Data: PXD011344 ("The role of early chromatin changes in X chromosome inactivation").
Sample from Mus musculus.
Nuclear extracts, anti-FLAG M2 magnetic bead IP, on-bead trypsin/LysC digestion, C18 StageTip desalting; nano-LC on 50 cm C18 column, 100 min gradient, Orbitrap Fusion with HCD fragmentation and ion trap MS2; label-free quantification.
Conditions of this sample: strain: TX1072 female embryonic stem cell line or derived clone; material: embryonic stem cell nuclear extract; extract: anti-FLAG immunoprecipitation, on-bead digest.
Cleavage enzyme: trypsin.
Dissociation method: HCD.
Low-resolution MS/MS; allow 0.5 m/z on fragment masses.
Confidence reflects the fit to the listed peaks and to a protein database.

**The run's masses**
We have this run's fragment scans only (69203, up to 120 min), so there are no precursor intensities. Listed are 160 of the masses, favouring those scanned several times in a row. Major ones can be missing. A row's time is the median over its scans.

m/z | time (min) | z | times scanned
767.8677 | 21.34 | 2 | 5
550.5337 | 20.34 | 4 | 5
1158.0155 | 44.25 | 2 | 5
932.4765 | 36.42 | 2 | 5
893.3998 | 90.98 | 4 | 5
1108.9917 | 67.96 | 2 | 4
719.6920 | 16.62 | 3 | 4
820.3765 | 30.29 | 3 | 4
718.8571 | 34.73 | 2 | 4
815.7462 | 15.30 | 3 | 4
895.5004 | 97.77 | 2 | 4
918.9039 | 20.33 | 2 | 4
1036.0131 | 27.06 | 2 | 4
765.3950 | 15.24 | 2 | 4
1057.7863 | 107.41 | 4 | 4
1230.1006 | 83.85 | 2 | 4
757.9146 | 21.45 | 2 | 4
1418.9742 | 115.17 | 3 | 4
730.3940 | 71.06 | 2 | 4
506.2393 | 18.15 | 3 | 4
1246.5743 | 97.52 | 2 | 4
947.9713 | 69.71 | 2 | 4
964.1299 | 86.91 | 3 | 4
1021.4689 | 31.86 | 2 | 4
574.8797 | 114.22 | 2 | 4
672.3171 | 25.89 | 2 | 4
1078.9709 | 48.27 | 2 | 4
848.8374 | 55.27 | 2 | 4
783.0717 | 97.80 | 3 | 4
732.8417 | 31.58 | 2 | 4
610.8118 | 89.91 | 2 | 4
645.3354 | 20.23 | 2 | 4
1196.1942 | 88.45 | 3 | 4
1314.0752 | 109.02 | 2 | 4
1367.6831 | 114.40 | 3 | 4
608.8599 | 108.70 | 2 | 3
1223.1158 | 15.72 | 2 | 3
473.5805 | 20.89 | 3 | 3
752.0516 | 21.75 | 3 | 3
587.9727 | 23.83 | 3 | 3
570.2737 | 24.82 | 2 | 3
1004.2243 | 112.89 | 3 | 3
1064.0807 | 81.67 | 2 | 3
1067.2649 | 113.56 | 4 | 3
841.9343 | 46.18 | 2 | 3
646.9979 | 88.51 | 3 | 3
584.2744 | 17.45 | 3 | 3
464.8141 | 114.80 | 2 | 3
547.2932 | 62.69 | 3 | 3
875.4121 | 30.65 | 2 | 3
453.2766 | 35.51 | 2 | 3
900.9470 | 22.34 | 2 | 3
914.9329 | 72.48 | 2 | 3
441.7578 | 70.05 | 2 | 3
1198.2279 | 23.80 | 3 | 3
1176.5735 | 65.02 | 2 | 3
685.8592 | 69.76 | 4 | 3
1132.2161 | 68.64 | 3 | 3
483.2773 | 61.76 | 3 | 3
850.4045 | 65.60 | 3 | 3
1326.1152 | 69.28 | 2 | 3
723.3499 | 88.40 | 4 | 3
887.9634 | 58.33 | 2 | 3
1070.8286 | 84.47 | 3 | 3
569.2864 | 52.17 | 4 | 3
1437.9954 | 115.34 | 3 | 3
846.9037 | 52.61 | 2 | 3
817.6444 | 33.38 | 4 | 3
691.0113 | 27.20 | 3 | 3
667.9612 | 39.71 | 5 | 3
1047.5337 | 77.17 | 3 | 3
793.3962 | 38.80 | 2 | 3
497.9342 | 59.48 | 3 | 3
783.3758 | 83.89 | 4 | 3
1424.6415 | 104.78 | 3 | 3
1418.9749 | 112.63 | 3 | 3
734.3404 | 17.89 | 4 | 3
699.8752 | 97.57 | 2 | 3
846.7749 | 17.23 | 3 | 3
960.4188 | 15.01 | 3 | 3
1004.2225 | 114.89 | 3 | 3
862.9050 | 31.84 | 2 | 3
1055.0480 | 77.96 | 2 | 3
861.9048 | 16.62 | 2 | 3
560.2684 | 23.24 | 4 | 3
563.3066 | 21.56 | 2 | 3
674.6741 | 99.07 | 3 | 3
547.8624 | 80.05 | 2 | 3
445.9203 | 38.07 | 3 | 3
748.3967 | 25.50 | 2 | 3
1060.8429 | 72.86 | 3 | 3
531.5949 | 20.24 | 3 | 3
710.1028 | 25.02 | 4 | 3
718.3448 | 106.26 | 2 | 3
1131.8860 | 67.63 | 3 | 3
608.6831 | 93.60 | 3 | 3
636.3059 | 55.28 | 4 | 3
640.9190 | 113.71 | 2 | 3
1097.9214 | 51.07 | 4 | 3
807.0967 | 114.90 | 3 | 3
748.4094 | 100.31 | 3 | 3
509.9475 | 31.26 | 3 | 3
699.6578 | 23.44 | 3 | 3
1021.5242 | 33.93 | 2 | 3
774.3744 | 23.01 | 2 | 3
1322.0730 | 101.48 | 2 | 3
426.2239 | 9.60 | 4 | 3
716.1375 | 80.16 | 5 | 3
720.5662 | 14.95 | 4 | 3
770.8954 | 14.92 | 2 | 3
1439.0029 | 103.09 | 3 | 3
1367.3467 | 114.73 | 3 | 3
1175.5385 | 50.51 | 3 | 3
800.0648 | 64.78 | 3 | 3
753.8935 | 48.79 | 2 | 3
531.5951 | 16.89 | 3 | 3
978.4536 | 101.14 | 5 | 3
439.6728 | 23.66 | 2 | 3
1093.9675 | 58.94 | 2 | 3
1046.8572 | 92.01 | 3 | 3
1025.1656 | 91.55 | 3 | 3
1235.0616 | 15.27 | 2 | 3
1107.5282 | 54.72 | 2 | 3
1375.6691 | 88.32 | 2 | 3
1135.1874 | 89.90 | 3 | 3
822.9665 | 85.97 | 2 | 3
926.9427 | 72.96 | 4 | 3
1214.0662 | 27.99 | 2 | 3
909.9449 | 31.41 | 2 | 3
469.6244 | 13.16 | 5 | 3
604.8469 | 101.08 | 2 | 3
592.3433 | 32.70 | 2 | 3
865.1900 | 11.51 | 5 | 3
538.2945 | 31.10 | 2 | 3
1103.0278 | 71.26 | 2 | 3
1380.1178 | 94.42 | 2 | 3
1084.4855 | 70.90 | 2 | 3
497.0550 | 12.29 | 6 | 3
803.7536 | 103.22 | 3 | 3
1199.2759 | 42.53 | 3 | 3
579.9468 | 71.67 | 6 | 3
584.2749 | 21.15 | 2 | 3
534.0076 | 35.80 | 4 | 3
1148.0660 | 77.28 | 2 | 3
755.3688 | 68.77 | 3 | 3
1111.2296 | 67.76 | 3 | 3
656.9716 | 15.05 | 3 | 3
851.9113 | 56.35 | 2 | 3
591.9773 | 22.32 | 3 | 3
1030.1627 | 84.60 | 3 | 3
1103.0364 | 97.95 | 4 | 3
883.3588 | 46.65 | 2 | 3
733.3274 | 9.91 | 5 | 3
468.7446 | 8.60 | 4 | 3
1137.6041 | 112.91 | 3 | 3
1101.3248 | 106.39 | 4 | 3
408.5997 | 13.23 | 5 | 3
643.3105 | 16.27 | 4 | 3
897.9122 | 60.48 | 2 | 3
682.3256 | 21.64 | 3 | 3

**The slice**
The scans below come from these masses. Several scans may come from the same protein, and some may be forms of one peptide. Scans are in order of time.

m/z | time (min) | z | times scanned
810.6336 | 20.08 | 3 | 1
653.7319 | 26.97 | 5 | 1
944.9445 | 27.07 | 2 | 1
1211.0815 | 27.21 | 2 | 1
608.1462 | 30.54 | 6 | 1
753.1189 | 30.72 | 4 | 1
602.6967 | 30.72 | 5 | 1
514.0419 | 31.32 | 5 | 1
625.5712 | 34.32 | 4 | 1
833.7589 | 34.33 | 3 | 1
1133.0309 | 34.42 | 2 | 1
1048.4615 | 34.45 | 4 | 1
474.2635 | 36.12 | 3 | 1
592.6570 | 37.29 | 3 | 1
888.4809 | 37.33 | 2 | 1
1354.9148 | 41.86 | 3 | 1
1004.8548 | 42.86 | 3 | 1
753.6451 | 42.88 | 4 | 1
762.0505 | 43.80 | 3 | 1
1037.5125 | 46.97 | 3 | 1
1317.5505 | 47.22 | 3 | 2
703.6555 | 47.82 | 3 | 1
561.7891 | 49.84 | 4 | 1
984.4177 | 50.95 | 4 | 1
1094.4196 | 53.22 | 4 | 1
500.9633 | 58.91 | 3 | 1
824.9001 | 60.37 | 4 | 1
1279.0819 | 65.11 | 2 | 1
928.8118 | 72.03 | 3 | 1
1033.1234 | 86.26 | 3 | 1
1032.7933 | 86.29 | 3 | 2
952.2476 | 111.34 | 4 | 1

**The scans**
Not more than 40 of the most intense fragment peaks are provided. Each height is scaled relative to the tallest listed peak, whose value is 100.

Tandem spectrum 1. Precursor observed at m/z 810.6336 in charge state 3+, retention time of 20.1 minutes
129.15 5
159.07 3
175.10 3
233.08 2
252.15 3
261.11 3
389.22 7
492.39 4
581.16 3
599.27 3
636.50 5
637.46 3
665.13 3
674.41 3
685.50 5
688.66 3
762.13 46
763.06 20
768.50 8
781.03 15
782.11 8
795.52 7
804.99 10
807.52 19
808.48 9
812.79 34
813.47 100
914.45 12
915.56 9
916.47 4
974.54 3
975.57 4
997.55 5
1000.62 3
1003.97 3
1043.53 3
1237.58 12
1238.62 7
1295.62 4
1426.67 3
Leading candidate: no peptide assigned

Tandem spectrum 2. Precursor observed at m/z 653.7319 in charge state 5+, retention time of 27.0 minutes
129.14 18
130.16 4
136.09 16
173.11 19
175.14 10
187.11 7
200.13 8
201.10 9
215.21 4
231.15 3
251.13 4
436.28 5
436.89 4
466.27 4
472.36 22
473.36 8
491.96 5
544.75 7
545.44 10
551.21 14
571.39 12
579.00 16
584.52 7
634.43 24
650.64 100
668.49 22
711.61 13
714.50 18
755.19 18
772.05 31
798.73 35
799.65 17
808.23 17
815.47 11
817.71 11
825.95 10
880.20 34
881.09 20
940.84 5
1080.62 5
Leading candidate: VRTTLKGDQSWITKHDDSEDHTIEPLSR (90%)
Marked peaks: y20(3+) 798.73 | b20(3+) 772.05 | y4 472.36 | y6 714.50 | b14(2+) 808.23 | y14(3+) 551.21 | b5 571.39 | y7 815.47 | y1 175.14 | y14(2+) 825.95 | y4 iso1 473.36 | b8(2+) 436.28

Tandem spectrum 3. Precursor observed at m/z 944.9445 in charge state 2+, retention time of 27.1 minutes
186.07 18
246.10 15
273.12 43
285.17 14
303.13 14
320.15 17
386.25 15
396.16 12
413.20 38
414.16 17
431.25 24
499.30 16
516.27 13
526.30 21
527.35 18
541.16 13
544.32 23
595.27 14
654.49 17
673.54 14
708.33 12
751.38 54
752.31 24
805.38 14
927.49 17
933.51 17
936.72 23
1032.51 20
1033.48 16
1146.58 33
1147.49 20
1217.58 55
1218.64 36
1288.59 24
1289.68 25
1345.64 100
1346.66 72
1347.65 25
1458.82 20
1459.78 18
Leading candidate: SASGQLGAANSGHPLQSSGY (99%)
Marked peaks: y14 1345.64 | y14 iso1 1346.66 | y12 1217.58 | y7 751.38 | y4 413.20 | y12 iso1 1218.64 | y11 1146.58 | b5 431.25 | y13 1288.59 | y7 iso1 752.31 | b6 544.32 | b6-H2O 526.30 | y11 iso1 1147.49 | y15 1458.82 | y10 1032.51 | y15 iso1 1459.78 | b11-NH3 or y9-H2O 927.49 | y6 or b8-H2O 654.49 | y10 iso1 1033.48 | b3 246.10 | b4-H2O 285.17 | b4 303.13 | y14(2+) 673.54 | a6 516.27 | y5 541.16 | y4-NH3 396.16

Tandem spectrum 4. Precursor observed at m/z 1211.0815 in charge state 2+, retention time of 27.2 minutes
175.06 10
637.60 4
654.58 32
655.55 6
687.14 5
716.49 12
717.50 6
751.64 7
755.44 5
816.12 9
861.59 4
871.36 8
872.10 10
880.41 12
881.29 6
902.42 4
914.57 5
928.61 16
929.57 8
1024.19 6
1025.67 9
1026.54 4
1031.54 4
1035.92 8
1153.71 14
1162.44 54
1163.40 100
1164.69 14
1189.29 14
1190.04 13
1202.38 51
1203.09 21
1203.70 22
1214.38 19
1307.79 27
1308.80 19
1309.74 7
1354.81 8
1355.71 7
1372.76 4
Leading candidate: SSISGTEEEEVPFTPDEQKRR (90%)
Marked peaks: precursor-H2O(2+) 1202.38 | y7 928.61 | y5 716.49 | y14(2+) 880.41 | b2 or y1 175.06 | y13(2+) 816.12 | y7 iso1 929.57 | y11-H2O 1354.81 | y14-H2O(2+) 871.36 | y12(2+) 751.64 | y5 iso1 717.50 | y17(2+) 1024.19 | y11(2+) 687.14 | b10-H2O 1031.54 | b9-H2O 902.42 | y10(2+) 637.60 | y11 1372.76

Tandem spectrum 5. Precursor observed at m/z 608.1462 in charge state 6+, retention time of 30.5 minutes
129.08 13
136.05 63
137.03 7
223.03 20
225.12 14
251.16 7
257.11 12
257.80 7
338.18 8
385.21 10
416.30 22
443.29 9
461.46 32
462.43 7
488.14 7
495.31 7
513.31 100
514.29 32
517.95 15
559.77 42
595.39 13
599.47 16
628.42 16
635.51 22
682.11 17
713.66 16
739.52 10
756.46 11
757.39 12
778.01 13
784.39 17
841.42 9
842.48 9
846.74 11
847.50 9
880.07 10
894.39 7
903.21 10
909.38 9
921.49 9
Leading candidate: RTGQPMIHIYLDKETGKPKGDATVSYEDPPTAK (90%)
Marked peaks: y5 513.31 | Imm-Y 136.05 | y16(3+) 559.77 | y5 iso1 514.29 | b8(2+) 461.46 | y4 416.30 | b7 784.39 | b12(2+) 713.66 | b10(2+) 599.47 | y6 628.42 | b9(2+) 517.95 | y1-H2O or a1 129.08 | y7 757.39 | y5(2+) 257.11 | a7 756.46 | b24(3+) 880.07 | b8 921.49 | b4 443.29 | y5-H2O 495.31

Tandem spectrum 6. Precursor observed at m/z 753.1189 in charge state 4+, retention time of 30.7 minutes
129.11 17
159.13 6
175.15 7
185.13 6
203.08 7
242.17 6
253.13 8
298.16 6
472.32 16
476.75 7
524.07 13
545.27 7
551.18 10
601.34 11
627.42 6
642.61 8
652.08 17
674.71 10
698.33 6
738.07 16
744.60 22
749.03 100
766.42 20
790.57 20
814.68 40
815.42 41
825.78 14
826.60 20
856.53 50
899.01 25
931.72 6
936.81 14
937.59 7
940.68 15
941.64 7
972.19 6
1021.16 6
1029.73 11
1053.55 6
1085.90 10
Relative to scan 2, this peptide measures about 255.18 Da lighter. Recurring here: that scan's y4, y7, y14(2+) and y14(3+).
Leading candidate: TTLKGDQSWITKHDDSEDHTIEPLSR (99%)
Marked peaks: y22(3+) 856.53 | y7 815.42 | b7 744.60 | b20(3+) 766.42 | y4 472.32 | y16(2+) 940.68 | y14(2+) 825.78 | y24(3+) 936.81 | y5 601.34 | b18(2+) 1029.73 | y14(3+) 551.18 | y8(2+) 476.75 | b2 203.08 | b2-H2O 185.13 | Imm-W 159.13 | b17(2+) 972.19 | b3-H2O 298.16 | y16(3+) 627.42

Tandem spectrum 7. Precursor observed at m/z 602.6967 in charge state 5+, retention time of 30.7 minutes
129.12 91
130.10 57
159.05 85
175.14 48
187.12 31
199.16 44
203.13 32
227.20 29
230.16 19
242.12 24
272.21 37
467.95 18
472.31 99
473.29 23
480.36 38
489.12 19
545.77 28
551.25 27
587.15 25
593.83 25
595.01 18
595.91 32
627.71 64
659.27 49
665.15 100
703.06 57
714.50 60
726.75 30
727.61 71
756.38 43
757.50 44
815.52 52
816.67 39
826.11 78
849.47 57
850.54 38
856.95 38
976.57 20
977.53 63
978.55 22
The same neutral mass as scan 6, in a different charge state and at about the same time. Recurring here: that scan's b2, y4, y7, y14(2+), y14(3+) and y16(3+).
Leading candidate: TTLKGDQSWITKHDDSEDHTIEPLSR (90%)
Marked peaks: y17(3+) 665.15 | y4 472.31 | Imm-W 159.05 | y14(2+) 826.11 | y16(3+) 627.71 | y6 714.50 | y7 815.52 | y1 175.14 | y13(2+) 757.50 | y19(3+) 756.38 | b2 203.13 | y14(3+) 551.25 | y15(3+) 593.83 | b5-H2O(2+) 242.12 | y4 iso1 473.29

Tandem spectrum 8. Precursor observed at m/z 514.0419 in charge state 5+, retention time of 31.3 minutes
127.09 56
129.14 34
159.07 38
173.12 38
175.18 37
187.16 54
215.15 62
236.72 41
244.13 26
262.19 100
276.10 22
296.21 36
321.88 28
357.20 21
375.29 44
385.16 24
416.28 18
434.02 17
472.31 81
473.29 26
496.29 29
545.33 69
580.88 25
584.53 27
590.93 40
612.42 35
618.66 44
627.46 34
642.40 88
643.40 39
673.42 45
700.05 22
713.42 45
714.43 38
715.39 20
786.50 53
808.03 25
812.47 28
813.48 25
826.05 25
Relative to scan 6, this peptide measures about 443.27 Da lighter. The peaks in common include scan 6's y4, y14(2+) and y16(3+). Moved by the same mass, divided by the ion's charge: that scan's b18(2+) to 808.03 (b14(2+) here).
Leading candidate: GDQSWITKHDDSEDHTIEPLSR (99%)
Marked peaks: y2 262.19 | y11(2+) or b11(2+) 642.40 | y4 472.31 | y3 375.29 | y4(2+) 236.72 | y6 714.43 | b2 173.12 | Imm-W 159.07 | y1 175.18 | y16(3+) 627.46 | y4 iso1 473.29 | y2-H2O 244.13 | y14(2+) 826.05 | b14(2+) 808.03 | y12(2+) 700.05 | y3-H2O 357.20 | y6 iso1 715.39

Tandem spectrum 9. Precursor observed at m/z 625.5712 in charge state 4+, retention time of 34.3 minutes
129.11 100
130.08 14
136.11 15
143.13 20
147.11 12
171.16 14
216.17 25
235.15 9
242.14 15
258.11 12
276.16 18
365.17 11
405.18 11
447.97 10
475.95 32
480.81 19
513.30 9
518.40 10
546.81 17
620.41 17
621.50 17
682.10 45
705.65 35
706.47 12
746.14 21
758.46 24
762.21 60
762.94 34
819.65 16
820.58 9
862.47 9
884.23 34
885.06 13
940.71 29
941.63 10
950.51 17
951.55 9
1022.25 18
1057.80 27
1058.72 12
Leading candidate: SKGIAYIEFKSEADAEKNLEEK (99%)
Marked peaks: y1-H2O 129.11 | y20(3+) 762.21 | y12(2+) 682.10 | y18(3+) 705.65 | y15(2+) 884.23 | b13(3+) 475.95 | y16(2+) 940.71 | y18(2+) 1057.80 | b2 216.17 | y13(2+) 746.14 | y8(2+) 480.81 | y2 276.16 | y17(2+) 1022.25 | y14(3+) 546.81 | b6 620.41 | y14(2+) 819.65 | Imm-Y 136.11 | y1 147.11 | y2-H2O 258.11 | y3 405.18 | y4 518.40 | b8 862.47

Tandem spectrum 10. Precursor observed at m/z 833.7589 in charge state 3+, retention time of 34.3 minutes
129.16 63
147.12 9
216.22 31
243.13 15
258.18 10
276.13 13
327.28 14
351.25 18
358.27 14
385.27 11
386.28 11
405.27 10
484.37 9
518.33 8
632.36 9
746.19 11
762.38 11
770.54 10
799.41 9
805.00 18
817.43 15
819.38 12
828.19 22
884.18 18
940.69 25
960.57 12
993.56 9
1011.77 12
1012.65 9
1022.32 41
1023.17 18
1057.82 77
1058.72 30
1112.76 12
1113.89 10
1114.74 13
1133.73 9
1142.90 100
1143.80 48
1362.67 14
Same neutral mass as scan 9, at another charge and at about the same time. Shared peaks include scan 9's y3, y4, y13(2+), y14(2+), y15(2+), y16(2+), y17(2+) and y18(2+).
Leading candidate: SKGIAYIEFKSEADAEKNLEEK (99%)
Marked peaks: y20(2+) 1142.90 | y18(2+) 1057.82 | y1-H2O 129.16 | y17(2+) 1022.32 | b2 216.22 | y16(2+) 940.69 | precursor-H2O(3+) 828.19 | y15(2+) 884.18 | y21(3+) 805.00 | a4 or b7-H2O(2+) 358.27 | y12 1362.67 | y2 276.13 | y8 960.57 | y14(2+) 819.38 | b20(2+) 1112.76 | y13(2+) 746.19 | b4 386.28 | b14(2+) 770.54 | y3 405.27 | y2-H2O 258.18 | y20-H2O(2+) 1133.73 | y1 147.12 | y5 632.36 | y4 518.33

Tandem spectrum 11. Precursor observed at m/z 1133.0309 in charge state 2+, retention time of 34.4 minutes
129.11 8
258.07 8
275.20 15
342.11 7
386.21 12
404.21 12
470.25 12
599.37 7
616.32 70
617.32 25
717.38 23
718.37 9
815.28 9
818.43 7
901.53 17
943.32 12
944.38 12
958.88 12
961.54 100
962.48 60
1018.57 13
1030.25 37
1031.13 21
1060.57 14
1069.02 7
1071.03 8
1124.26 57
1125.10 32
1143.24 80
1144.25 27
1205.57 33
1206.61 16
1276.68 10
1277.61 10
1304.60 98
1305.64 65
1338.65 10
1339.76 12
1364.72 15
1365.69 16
Leading candidate: RSSISGTEEEEVPFTPDEQK (90%)
Marked peaks: y8 961.54 | b12 1304.60 | y5 616.32 | b12 iso1 1305.64 | y8 iso1 962.48 | precursor-H2O(2+) 1124.26 | b11 1205.57 | y5 iso1 617.32 | y6 717.38 | b11 iso1 1206.61 | y2 275.20 | y9 1060.57 | y3-H2O 386.21 | y3 404.21 | a12 1276.68 | y6 iso1 718.37 | b8 818.43 | y5-NH3 599.37

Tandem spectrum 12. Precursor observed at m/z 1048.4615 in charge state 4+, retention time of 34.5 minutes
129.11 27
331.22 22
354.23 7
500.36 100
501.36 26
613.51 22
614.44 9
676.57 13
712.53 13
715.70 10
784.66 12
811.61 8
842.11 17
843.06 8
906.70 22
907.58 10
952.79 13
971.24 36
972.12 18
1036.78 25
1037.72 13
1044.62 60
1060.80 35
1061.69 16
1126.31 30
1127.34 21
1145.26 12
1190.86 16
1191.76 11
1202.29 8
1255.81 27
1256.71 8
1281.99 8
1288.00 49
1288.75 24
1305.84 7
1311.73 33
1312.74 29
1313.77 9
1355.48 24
Leading candidate: KMAPPPKEVEEDSEDEEMSEDEDDSSGEEEVVIPQKK (90%)
Marked peaks: y4 500.36 | y34(3+) 1288.00 | b17(2+) 971.24 | y19(2+) 1060.80 | y35(3+) 1311.73 | y20(2+) 1126.31 | y1-H2O 129.11 | y11 1255.81 | y4 iso1 501.36 | b18(2+) 1036.78 | b3 331.22 | b16(2+) 906.70 | y5 613.51 | b15(2+) 842.11 | y21(2+) or y31(3+) 1190.86 | y6 712.53 | b12(2+) 676.57 | y17(2+) 952.79 | b14(2+) 784.66 | y13(2+) 715.70 | y5 iso1 614.44 | y7 811.61 | b21(2+) 1202.29 | y11 iso1 1256.71

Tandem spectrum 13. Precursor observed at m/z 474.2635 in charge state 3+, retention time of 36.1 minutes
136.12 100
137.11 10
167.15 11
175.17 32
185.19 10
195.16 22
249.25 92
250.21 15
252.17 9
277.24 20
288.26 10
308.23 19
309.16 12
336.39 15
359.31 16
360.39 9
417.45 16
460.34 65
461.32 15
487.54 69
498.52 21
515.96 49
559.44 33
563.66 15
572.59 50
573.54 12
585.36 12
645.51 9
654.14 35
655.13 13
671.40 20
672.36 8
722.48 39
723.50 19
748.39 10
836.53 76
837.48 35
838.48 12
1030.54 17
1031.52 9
Leading candidate: LYLGHNYVTAIR selected as M+1 (90%); alternatively IYGNKTELLVDR (5%)
Marked peaks for the leading candidate: Imm-Y 136.12 | a2 249.25 | y7 836.53 | y8(2+) 487.54 | y4 460.34 | y10(2+) 572.59 | y9(2+) 515.96 | y6 722.48 | y7 iso1 837.48 | y11(2+) 654.14 | y5 559.44 | y1 175.17 | b2 277.24 | y6 iso1 723.50 | y9 1030.54 | y3 359.31 | y4 iso1 461.32 | y2 288.26 | y9 iso1 1031.52

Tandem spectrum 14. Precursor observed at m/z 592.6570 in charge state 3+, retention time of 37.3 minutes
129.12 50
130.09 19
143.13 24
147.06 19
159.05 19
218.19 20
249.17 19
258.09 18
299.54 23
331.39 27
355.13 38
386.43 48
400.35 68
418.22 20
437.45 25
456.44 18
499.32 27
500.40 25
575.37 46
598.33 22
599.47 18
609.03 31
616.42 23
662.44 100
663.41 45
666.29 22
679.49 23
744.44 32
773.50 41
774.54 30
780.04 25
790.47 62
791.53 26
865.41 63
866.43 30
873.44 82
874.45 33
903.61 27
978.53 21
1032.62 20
Leading candidate: KTTSPTQELQSPFLAK (99%)
Marked peaks: y6 662.44 | b8 873.44 | y7 790.47 | y1-H2O 129.12 | y5 575.37 | y6 iso1 663.41 | y7-NH3 or y14(2+) 773.50 | b8 iso1 874.45 | b7 744.44 | y3 or b3 331.39 | y8 903.61 | y7 iso1 791.53 | b14(2+) 780.04 | b8(2+) 437.45 | b6 616.42 | b6-H2O 598.33 | b4 418.22 | y9 1032.62 | y2 218.19 | y1 147.06 | b5(2+) 258.09

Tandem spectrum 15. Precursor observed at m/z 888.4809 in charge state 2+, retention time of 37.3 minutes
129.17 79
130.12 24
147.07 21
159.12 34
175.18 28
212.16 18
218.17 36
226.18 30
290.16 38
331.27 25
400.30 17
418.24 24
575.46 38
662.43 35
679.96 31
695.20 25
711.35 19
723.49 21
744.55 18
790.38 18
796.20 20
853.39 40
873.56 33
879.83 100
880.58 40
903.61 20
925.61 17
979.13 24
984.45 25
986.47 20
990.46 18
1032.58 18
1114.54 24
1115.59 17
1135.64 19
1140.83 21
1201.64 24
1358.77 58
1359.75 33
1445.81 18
Same neutral mass as scan 14, at another charge and at about the same time. Recurring here: scan 14's b8, y1, y2, y5, y6, y7, y8 and y9.
Leading candidate: KTTSPTQELQSPFLAK (99%)
Marked peaks: precursor-H2O(2+) 879.83 | y1-H2O 129.17 | y12 1358.77 | y5 575.46 | y2 218.17 | y6 662.43 | b8 873.56 | y12 iso1 1359.75 | y12(2+) 679.96 | y3 or b3 331.27 | b10 1114.54 | b4 418.24 | b11 1201.64 | y13(2+) or b13(2+) 723.49 | y1 147.07 | b9 986.47 | y8 903.61 | b7 744.55 | y9 1032.58 | y7 790.38 | b2-H2O 212.16 | y13 or b13 1445.81 | b4-H2O 400.30 | b10 iso1 1115.59

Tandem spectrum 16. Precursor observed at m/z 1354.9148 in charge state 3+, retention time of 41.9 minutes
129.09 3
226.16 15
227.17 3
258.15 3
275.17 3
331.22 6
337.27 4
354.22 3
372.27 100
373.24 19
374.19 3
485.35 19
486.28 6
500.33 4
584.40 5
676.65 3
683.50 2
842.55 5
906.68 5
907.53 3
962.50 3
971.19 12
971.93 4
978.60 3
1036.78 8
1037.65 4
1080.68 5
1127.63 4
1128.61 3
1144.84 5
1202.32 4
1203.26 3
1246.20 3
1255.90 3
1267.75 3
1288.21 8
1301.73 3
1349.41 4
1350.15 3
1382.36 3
Against scan 12, this peptide measures about 128.09 Da lighter. Recurring here: scan 12's b3, b16(2+), b17(2+) and b21(2+). Shifted by that mass: scan 12's y4 to 372.27 (y3 here), y5 to 485.35 (y4 here), y6 to 584.40 (y5 here), y7 to 683.50 (y6 here), y11 to 1127.63 (y10 here).
Leading candidate: KMAPPPKEVEEDSEDEEMSEDEDDSSGEEEVVIPQK (90%)
Marked peaks: y3 372.27 | y4 485.35 | y3 iso1 373.24 | b17(2+) 971.19 | b3 331.22 | y4 iso1 486.28 | y5 584.40 | b16(2+) 906.68 | y10 1127.63 | b21(2+) 1202.32 | y12 1301.73 | y2 275.17 | y3-H2O 354.22 | y2-NH3 258.15 | b9 978.60 | y10 iso1 1128.61 | y6 683.50

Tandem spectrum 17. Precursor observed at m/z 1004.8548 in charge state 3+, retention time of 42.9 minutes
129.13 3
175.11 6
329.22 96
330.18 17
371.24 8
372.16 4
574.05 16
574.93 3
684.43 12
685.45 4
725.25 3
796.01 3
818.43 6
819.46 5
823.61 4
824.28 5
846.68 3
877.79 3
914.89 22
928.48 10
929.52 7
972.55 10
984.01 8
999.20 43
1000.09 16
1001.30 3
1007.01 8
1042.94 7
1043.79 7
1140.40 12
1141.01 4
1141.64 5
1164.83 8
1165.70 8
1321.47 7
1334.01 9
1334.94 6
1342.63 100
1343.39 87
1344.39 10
Leading candidate: RVDVVDEDVLPEKNQ[Deamidated]EPPALARPDPGR (30%); alternatively RVDVVDEDVLPEKNQEPPALARPDPGR selected as M+1 (25%); alternatively RVDVVDEDVLPEKN[Deamidated]QEPPALARPDPGR (20%); alternatively another sequence or form (25%)
Marked peaks for the leading candidate: b24(2+) 1342.63 | y3 329.22 | precursor-H2O(3+) 999.20 | y11(2+) 574.05 | b6 684.43 | b8 928.48 | b24-H2O(2+) or b24-NH3(2+) 1334.01 | y21(2+) 1164.83 | b3 371.24 | b8 iso1 929.52 | y19(2+) 1042.94 | y1 175.11 | y15(2+) 824.28 | b6 iso1 685.45 | b14-H2O(2+) 796.01 | a1 129.13

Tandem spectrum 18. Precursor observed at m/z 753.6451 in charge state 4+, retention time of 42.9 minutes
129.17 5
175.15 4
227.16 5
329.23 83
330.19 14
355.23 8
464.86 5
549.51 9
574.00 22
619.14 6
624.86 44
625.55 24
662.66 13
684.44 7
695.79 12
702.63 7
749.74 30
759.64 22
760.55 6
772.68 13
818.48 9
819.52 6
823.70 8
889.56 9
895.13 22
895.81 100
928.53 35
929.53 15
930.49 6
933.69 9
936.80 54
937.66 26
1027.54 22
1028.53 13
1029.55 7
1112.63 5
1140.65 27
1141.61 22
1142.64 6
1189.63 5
Leading candidate: RVDVVDEDVLPEKNQEPPALARPDPGR (90%)
Marked peaks: y3 329.23 | y17(2+) 936.80 | y17(3+) 624.86 | b8 928.53 | b10 1140.65 | y11(2+) or b15-H2O(3+) 574.00 | b9 1027.54 | b10 iso1 1141.61 | b24(3+) 895.13 | y14(2+) 759.64 | b8 iso1 929.53 | b21(3+) 772.68 | b9 iso1 1028.53 | y18(3+) 662.66 | y19(3+) 695.79 | b16(2+) 933.69 | y15(3+) 549.51 | y15(2+) 823.70 | y13(2+) 702.63 | b6 684.44 | b8(2+) 464.86 | a10 1112.63 | a1 129.17 | y1 175.15

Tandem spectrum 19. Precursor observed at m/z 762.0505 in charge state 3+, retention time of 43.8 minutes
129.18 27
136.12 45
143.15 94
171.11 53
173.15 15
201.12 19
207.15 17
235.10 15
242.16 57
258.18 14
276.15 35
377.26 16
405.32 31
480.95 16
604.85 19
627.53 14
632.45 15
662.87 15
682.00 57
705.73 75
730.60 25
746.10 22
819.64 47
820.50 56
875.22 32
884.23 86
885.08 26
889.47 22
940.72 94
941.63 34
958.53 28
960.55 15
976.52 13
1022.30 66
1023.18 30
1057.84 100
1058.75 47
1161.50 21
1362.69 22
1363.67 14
Against scan 10, the neutral mass is about 215.13 Da lighter. Shared peaks include scan 10's y2, y5, y8, y12, y13(2+), y14(2+), y17(2+) and y18(2+). Moved by the same mass, divided by the ion's charge: that scan's b4 to 171.11 (b2 here), b14(2+) to 662.87 (b12(2+) here).
Leading candidate: GIAYIEFKSEADAEKNLEEK (99%)
Marked peaks: y18(2+) 1057.84 | a2 143.15 | y16(2+) or b17(2+) 940.72 | y15(2+) or b16(2+) 884.23 | y18(3+) 705.73 | y17(2+) 1022.30 | b3 242.16 | y12(2+) 682.00 | b2 171.11 | y14(2+) 819.64 | Imm-Y 136.12 | y2 276.15 | b4 or y3 405.32 | y1-H2O 129.18 | y12 1362.69 | y13(2+) 746.10 | y7 889.47 | y8(2+) 480.95 | b12(2+) 662.87 | y5 632.45 | y8 960.55 | y2-H2O 258.18 | y12 iso1 1363.67 | y16(3+) or b17(3+) 627.53

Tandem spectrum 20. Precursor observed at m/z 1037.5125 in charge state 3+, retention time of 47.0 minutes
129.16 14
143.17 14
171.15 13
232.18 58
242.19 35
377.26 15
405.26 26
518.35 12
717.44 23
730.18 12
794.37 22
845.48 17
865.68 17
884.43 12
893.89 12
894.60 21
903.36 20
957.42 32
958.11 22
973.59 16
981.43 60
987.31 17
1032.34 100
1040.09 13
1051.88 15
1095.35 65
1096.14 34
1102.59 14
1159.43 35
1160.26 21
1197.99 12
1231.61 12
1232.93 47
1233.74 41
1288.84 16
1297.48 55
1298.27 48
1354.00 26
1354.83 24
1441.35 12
Relative to scan 19, the neutral mass is about 826.39 Da heavier. Shared peaks include scan 19's b2 and b3. Shifted by that mass, divided by the ion's charge: scan 19's y2 to 1102.59 (y10 here), y8(2+) to 893.89 (y16(2+) here), y12(2+) to 1095.35 (y20(2+) here), y13(2+) to 1159.43 (y21(2+) here), y14(2+) to 1232.93 (y22(2+) here).
Leading candidate: GIAYIEFKSEADAEKNLEEKQGAEIDGR (99%)
Marked peaks: y20(2+) 1095.35 | y2 232.18 | y23(2+) 1297.48 | y22(2+) 1232.93 | b3 242.19 | y21(2+) 1159.43 | y25(3+) 957.42 | y24(2+) 1354.00 | b4 405.26 | y7 717.44 | b7 794.37 | y18(2+) 987.31 | y8 845.48 | y9 973.59 | a4 377.26 | y19(2+) 1051.88 | y10 1102.59 | a2 143.17 | b2 171.15 | y11 1231.61 | y13(2+) 730.18 | b21(2+) 1197.99 | y16(2+) 893.89 | b5 518.35

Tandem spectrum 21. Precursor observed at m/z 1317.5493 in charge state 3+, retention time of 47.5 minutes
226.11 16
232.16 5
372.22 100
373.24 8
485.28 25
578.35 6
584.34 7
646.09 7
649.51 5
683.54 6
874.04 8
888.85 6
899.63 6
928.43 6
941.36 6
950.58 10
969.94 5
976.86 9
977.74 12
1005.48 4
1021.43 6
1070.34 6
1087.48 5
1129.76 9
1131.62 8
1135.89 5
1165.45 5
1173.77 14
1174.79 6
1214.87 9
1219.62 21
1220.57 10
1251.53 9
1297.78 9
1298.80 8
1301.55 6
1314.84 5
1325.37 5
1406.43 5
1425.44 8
Relative to scan 16, the neutral mass is about 112.10 Da lighter. Recurring here: that scan's y3, y4, y5, y6 and y12.
Leading candidate: MAPPPKEVEEDSEDEEM[Oxidation]SEDEDDSSGEEEVVIPQK (50%); alternatively M[Oxidation]APPPKEVEEDSEDEEMSEDEDDSSGEEEVVIPQK (35%)
Marked peaks for the leading candidate: y3 372.22 | y4 485.28 | y11 1214.87 | y3 iso1 373.24 | y5 584.34 | y8 941.36 | y12 1301.55 | y6 683.54 | b23(2+) 1325.37

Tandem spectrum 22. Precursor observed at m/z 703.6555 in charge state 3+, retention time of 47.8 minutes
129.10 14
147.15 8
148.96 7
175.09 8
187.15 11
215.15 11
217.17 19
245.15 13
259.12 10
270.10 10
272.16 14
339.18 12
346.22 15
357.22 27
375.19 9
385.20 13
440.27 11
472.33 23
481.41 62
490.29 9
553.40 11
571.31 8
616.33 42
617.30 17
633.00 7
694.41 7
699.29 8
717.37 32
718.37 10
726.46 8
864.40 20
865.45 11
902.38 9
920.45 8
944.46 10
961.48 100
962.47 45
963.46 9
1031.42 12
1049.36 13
Compared with scan 11, this peptide measures about 156.10 Da lighter. Shared peaks include scan 11's y5, y6 and y8. Moved by the same mass: that scan's b11 to 1049.36 (b10 here).
Leading candidate: SSISGTEEEEVPFTPDEQK (99%)
Marked peaks: y8 961.48 | y8(2+) 481.41 | y8 iso1 962.47 | y5 616.33 | y6 717.37 | b4-H2O 357.22 | y7 864.40 | y5 iso1 617.30 | y1-H2O 129.10 | b10 1049.36 | b10-H2O 1031.42 | y7 iso1 865.45 | y8-NH3 944.46 | b3-H2O 270.10 | y6 iso1 718.37 | b9-H2O or y16-H2O(2+) 902.38 | b4 375.19 | b9 920.45 | b2 175.09 | y6-H2O 699.29 | y1 147.15

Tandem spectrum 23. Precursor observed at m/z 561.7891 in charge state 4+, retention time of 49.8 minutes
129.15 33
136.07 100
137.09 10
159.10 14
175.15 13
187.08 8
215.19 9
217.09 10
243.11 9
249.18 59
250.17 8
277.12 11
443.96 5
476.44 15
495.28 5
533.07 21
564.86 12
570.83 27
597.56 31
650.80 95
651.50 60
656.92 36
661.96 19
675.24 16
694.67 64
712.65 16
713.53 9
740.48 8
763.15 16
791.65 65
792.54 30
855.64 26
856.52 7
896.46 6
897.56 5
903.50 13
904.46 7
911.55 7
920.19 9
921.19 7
Leading candidate: YLEEKGTTEEICQIYLRR (99%)
Marked peaks: Imm-Y 136.07 | y13(2+) 791.65 | y17(3+) 694.67 | a2 249.18 | y16(3+) 656.92 | y9(2+) 597.56 | y14(3+) 570.83 | y14(2+) 855.64 | y8(2+) 533.07 | y10(2+) 661.96 | y11(2+) 712.65 | y12(2+) or b13(2+) 763.15 | y7(2+) 476.44 | y1 175.15 | b2 277.12 | y15(2+) 920.19

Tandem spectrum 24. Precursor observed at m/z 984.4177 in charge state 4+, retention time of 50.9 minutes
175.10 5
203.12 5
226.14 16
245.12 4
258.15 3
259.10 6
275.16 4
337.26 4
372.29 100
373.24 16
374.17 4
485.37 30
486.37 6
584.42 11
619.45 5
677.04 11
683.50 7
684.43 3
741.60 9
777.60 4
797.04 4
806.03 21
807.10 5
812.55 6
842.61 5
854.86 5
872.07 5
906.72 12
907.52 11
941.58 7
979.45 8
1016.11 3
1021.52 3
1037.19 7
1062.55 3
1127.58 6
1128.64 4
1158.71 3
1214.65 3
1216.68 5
Against scan 16, the neutral mass is about 128.08 Da lighter. Shared peaks include that scan's y2, y3, y4, y5, y6 and y10. Shifted by that mass, divided by the ion's charge: that scan's b3 to 203.12 (b2 here), b16(2+) to 842.61 (b15(2+) here), b17(2+) to 906.72 (b16(2+) here).
Leading candidate: MAPPPKEVEEDSEDEEMSEDEDDSSGEEEVVIPQK (90%)
Marked peaks: y3 372.29 | y4 485.37 | y3 iso1 373.24 | b16(2+) 906.72 | y5 584.42 | b9 979.45 | y6 683.50 | y8 941.58 | y4 iso1 486.37 | y10 1127.58 | y7 812.55 | a2 175.10 | b15(2+) 842.61 | b2 203.12 | y10 iso1 1128.64 | y2 275.16 | y11 1214.65 | b18(2+) 1016.11 | y6 iso1 684.43 | y2-NH3 258.15

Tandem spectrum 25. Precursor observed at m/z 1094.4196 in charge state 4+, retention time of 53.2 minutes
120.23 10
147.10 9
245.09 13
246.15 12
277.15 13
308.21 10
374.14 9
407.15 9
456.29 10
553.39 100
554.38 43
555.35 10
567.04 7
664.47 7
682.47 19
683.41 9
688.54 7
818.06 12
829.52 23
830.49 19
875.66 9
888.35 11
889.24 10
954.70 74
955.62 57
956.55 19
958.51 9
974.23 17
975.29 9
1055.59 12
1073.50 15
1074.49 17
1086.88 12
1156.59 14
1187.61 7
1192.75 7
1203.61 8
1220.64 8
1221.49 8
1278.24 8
Leading candidate: NAKKEDSDEDEDEEDEDDSDEDEDDEEEDEFEPPIVK selected as M+1 (80%); alternatively N[Deamidated]AKKEDSDEDEDEEDEDDSDEDEDDEEEDEFEPPIVK (5%); alternatively another sequence or form (15%)
Marked peaks for the leading candidate: y5 553.39 | y5 iso1 554.38 | y7 829.52 | y6 682.47 | y9 1073.50 | y5(2+) or b5-H2O(2+) 277.15 | y2 246.15 | b14(2+) 818.06 | b8 888.35 | y4 456.29 | Imm-F 120.23 | y1 147.10 | b15(2+) 875.66 | y8 958.51 | y6 iso1 683.41 | b22(2+) 1278.24 | b21(2+) 1220.64 | y6-H2O 664.47 | b10(2+) 567.04

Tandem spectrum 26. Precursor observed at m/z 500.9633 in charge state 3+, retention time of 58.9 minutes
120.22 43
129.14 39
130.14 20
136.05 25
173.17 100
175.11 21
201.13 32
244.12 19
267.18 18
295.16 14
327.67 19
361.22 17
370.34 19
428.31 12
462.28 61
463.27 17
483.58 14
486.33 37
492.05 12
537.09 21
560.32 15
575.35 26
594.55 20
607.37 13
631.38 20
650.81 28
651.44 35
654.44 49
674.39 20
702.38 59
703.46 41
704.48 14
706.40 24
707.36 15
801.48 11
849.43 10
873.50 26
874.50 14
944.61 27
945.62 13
Leading candidate: SLLDKAGLGAITSVR (99%)
Marked peaks: a2 173.17 | y4 462.28 | b2 201.13 | y13(2+) 650.81 | y10 944.61 | y5 575.35 | y9 873.50 | y11(2+) 537.09 | y1 175.11 | y12(2+) 594.55 | y3 361.22 | y4 iso1 463.27 | y9 iso1 874.50 | y10 iso1 945.62 | b9(2+) or y9-H2O(2+) 428.31

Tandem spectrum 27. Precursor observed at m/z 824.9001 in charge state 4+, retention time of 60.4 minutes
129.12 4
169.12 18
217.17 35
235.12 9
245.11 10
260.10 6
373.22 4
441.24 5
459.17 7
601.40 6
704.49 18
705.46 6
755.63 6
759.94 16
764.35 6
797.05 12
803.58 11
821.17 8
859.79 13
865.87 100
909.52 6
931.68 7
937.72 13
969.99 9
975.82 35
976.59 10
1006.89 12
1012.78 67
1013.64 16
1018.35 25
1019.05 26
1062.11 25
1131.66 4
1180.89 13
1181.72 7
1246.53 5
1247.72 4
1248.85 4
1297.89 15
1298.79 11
Leading candidate: IMQNTDPHSQEYVEHLKDEAQVCAIIER (90%)
Marked peaks: y22(3+) 865.87 | y25(3+) 975.82 | a2 217.17 | y26(3+) 1018.35 | y27(3+) 1062.11 | y6 704.49 | y22(2+) 1297.89 | y20(2+) 1180.89 | y24(3+) or b8 937.72 | y7 803.58 | b2 245.11 | y8 931.68 | y5 601.40 | a8 909.52 | y6 iso1 705.46 | y11 1246.53 | y10 1131.66 | b3 373.22

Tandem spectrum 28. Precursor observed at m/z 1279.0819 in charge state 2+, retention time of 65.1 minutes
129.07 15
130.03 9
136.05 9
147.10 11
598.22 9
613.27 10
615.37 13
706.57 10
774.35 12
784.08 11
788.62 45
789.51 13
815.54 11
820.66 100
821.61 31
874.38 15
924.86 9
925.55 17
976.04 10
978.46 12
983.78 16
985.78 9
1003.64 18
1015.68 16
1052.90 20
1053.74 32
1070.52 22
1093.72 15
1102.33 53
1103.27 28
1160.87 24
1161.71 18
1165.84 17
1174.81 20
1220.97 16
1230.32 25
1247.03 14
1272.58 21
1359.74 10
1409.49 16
Leading candidate: unassigned

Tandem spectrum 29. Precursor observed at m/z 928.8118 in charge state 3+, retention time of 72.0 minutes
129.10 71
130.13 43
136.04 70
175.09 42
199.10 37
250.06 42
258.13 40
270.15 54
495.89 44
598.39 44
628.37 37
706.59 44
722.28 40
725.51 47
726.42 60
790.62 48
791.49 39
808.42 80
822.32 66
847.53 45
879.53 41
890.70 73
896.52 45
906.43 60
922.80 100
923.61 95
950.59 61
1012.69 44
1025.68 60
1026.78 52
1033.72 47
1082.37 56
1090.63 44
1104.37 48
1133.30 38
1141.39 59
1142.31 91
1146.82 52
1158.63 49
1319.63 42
Leading candidate: LRPLLEKWVEEADNNENLQEICK selected as M+1 (50%); alternatively another sequence or form (50%)
Marked peaks: precursor-H2O(3+) 922.80 | y1-H2O 129.10 | b2 270.15 | b19(2+) 1146.82 | b13(2+) 790.62 | y7 847.53 | y9 1090.63 | y2 250.06 | y11 1319.63 | b18(3+) or b6 722.28

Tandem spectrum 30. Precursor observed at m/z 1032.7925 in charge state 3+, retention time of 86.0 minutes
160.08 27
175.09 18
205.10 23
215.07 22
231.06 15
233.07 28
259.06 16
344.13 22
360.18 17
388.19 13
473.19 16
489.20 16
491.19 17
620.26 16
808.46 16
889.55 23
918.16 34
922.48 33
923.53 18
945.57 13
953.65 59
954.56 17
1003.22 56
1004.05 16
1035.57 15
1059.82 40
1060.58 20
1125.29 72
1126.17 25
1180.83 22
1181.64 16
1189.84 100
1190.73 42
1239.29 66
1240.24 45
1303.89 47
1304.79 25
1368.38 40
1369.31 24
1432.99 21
Leading candidate: MTEEEVEMLVAGHEDSNGCINYEELVR (99%)
Marked peaks: y21(2+) 1189.84 | y20(2+) 1125.29 | y22(2+) 1239.29 | y17(2+) 953.65 | y18(2+) 1003.22 | y23(2+) 1303.89 | y19(2+) 1059.82 | y24(2+) 1368.38 | y16(2+) 918.16 | y7 922.48 | b2 233.07 | y15(2+) 889.55 | a2 205.10 | b3-H2O 344.13 | b2-H2O 215.07 | y25(2+) 1432.99 | y7 iso1 923.53 | y1 175.09 | b4 491.19 | b6(2+) 360.18 | y4(2+) 259.06 | y6 808.46 | b4-H2O 473.19 | b5 620.26 | y8 1035.57

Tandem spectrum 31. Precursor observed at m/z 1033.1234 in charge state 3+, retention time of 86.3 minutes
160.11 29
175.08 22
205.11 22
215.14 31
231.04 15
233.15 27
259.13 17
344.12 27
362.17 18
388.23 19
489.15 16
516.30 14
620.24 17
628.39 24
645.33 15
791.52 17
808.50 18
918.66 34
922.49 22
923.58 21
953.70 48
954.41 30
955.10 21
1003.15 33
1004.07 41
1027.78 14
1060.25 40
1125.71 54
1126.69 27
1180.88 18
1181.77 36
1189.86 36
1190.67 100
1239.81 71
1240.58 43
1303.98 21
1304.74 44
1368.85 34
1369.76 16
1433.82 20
Against scan 30, this peptide measures about 0.99 Da heavier. The peaks in common include that scan's y7, y17(2+), y18(2+), y19(2+), y20(2+), y21(2+), y23(2+) and y24(2+).
Leading candidate: MTEEEVEMLVAGHEDSN[Deamidated]GCINYEELVR (70%); alternatively MTEEEVEMLVAGHEDSNGCIN[Deamidated]YEELVR (10%); alternatively another sequence or form (20%)
Marked peaks for the leading candidate: y22(2+) 1239.81 | y20(2+) 1125.71 | y17(2+) 953.70 | y19(2+) 1060.25 | y21(2+) 1189.86 | y24(2+) 1368.85 | y16(2+) 918.66 | y18(2+) 1003.15 | b2-H2O 215.14 | b3-H2O 344.12 | b2 233.15 | y5-NH3 628.39 | a2 205.11 | y7 922.49 | y1 175.08 | y23(2+) 1303.98 | b3 362.17 | y6 808.50 | b5 620.24 | y4(2+) 259.13 | y6-NH3 791.52 | y5 645.33 | y4 516.30

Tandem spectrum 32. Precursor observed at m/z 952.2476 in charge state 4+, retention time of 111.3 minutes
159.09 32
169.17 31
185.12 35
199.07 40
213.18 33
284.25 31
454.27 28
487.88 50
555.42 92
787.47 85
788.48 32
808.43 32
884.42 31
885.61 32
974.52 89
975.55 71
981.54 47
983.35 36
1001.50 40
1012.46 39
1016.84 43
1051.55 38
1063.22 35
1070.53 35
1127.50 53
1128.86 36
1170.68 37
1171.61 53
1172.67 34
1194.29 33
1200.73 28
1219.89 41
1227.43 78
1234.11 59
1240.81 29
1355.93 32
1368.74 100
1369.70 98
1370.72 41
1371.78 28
Leading candidate: AM[Oxidation]QAAGQIPATALLPTMTPDGLAVTPTPVPVVGSQMTR selected as M+1 (20%); alternatively AM[Oxidation]QAAGQIPATALLPTMTPDGLAVTPTPVPVVGSQ[Deamidated]MTR (10%); alternatively AM[Oxidation]QAAGQIPATALLPTMTPDGLAVTPTPVPVVGSQMTR[Deamidated] (5%); alternatively another sequence or form (65%)
Marked peaks for the leading candidate: y13 1368.74 | y13 iso1 1369.70 | y9 974.52 | b8 787.47 | b12 or y22(2+) 1127.50 | y9(2+) 487.88 | y11 1170.68 | b8 iso1 788.48 | b9 884.42 | b13 1240.81

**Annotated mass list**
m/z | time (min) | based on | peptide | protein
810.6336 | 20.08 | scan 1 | unassigned | -
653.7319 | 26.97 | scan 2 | VRTTLKGDQSWITKHDDSEDHTIEPLSR | Zfp185
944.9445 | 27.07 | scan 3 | SASGQLGAANSGHPLQSSGY | Zfp185
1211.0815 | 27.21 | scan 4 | SSISGTEEEEVPFTPDEQKRR | Zfp185
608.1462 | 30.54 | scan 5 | RTGQPMIHIYLDKETGKPKGDATVSYEDPPTAK | Ewsr1
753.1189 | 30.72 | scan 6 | TTLKGDQSWITKHDDSEDHTIEPLSR | Zfp185
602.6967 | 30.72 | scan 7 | TTLKGDQSWITKHDDSEDHTIEPLSR | Zfp185
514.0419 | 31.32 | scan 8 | GDQSWITKHDDSEDHTIEPLSR | Zfp185
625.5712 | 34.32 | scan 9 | SKGIAYIEFKSEADAEKNLEEK | Ncl
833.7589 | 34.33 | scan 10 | SKGIAYIEFKSEADAEKNLEEK | Ncl
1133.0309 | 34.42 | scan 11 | RSSISGTEEEEVPFTPDEQK | Zfp185
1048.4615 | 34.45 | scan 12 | KMAPPPKEVEEDSEDEEMSEDEDDSSGEEEVVIPQKK | Ncl
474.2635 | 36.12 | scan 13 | LYLGHNYVTAIR selected as M+1 | Tf
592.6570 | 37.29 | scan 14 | KTTSPTQELQSPFLAK | a variant or close relative of Zfp185
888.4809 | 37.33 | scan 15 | KTTSPTQELQSPFLAK | a variant or close relative of Zfp185
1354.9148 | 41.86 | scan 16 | KMAPPPKEVEEDSEDEEMSEDEDDSSGEEEVVIPQK | Ncl
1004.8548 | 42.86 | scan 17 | RVDVVDEDVLPEKNQ[Deamidated]EPPALARPDPGR (only a guess) | Zfp185, if the peptide is right
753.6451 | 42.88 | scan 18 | RVDVVDEDVLPEKNQEPPALARPDPGR | Zfp185
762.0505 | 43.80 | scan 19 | GIAYIEFKSEADAEKNLEEK | Ncl
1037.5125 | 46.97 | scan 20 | GIAYIEFKSEADAEKNLEEKQGAEIDGR | Ncl
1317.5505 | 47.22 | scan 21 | MAPPPKEVEEDSEDEEM[Oxidation]SEDEDDSSGEEEVVIPQK (site uncertain) | Ncl
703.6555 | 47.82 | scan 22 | SSISGTEEEEVPFTPDEQK | Zfp185
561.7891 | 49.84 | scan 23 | YLEEKGTTEEICQIYLRR | Eif3c
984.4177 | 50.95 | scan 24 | MAPPPKEVEEDSEDEEMSEDEDDSSGEEEVVIPQK | Ncl
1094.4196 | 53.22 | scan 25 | NAKKEDSDEDEDEEDEDDSDEDEDDEEEDEFEPPIVK selected as M+1 (uncertain) | Ncl
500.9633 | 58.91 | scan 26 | SLLDKAGLGAITSVR | Kdm3a
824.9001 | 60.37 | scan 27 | IMQNTDPHSQEYVEHLKDEAQVCAIIER | Eif3c
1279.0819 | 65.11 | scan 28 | unassigned | -
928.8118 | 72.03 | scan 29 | LRPLLEKWVEEADNNENLQEICK selected as M+1 (uncertain) | Pou5f1, if the peptide is right
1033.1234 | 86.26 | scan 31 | MTEEEVEMLVAGHEDSN[Deamidated]GCINYEELVR (uncertain) | a variant or close relative of Myl6, if the peptide is right
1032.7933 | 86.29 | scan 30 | MTEEEVEMLVAGHEDSNGCINYEELVR | a variant or close relative of Myl6
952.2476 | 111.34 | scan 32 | AM[Oxidation]QAAGQIPATALLPTMTPDGLAVTPTPVPVVGSQMTR selected as M+1 (only a guess) | U2af2, if the peptide is right

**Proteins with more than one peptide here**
- Scans 2, 3, 4, 6, 7, 8, 11, 14, 15, 18 and 22: 9 peptides of Zinc finger protein 185 (Zfp185, G5E8W8) or of its close relatives. Scan 17 may belong here too.
- Scans 9, 10, 12, 16, 19, 20, 21, 24 and 25: 7 peptides of Nucleolin (Ncl, P09405). These scans cover residues 16-52, 139-175 and 430-459 of its 707 residues.
- Scans 23 and 27: 2 peptides of Eukaryotic translation initiation factor 3 subunit C (Eif3c, Q8R1B4). These scans cover residues 456-483 and 487-504 of its 911 residues.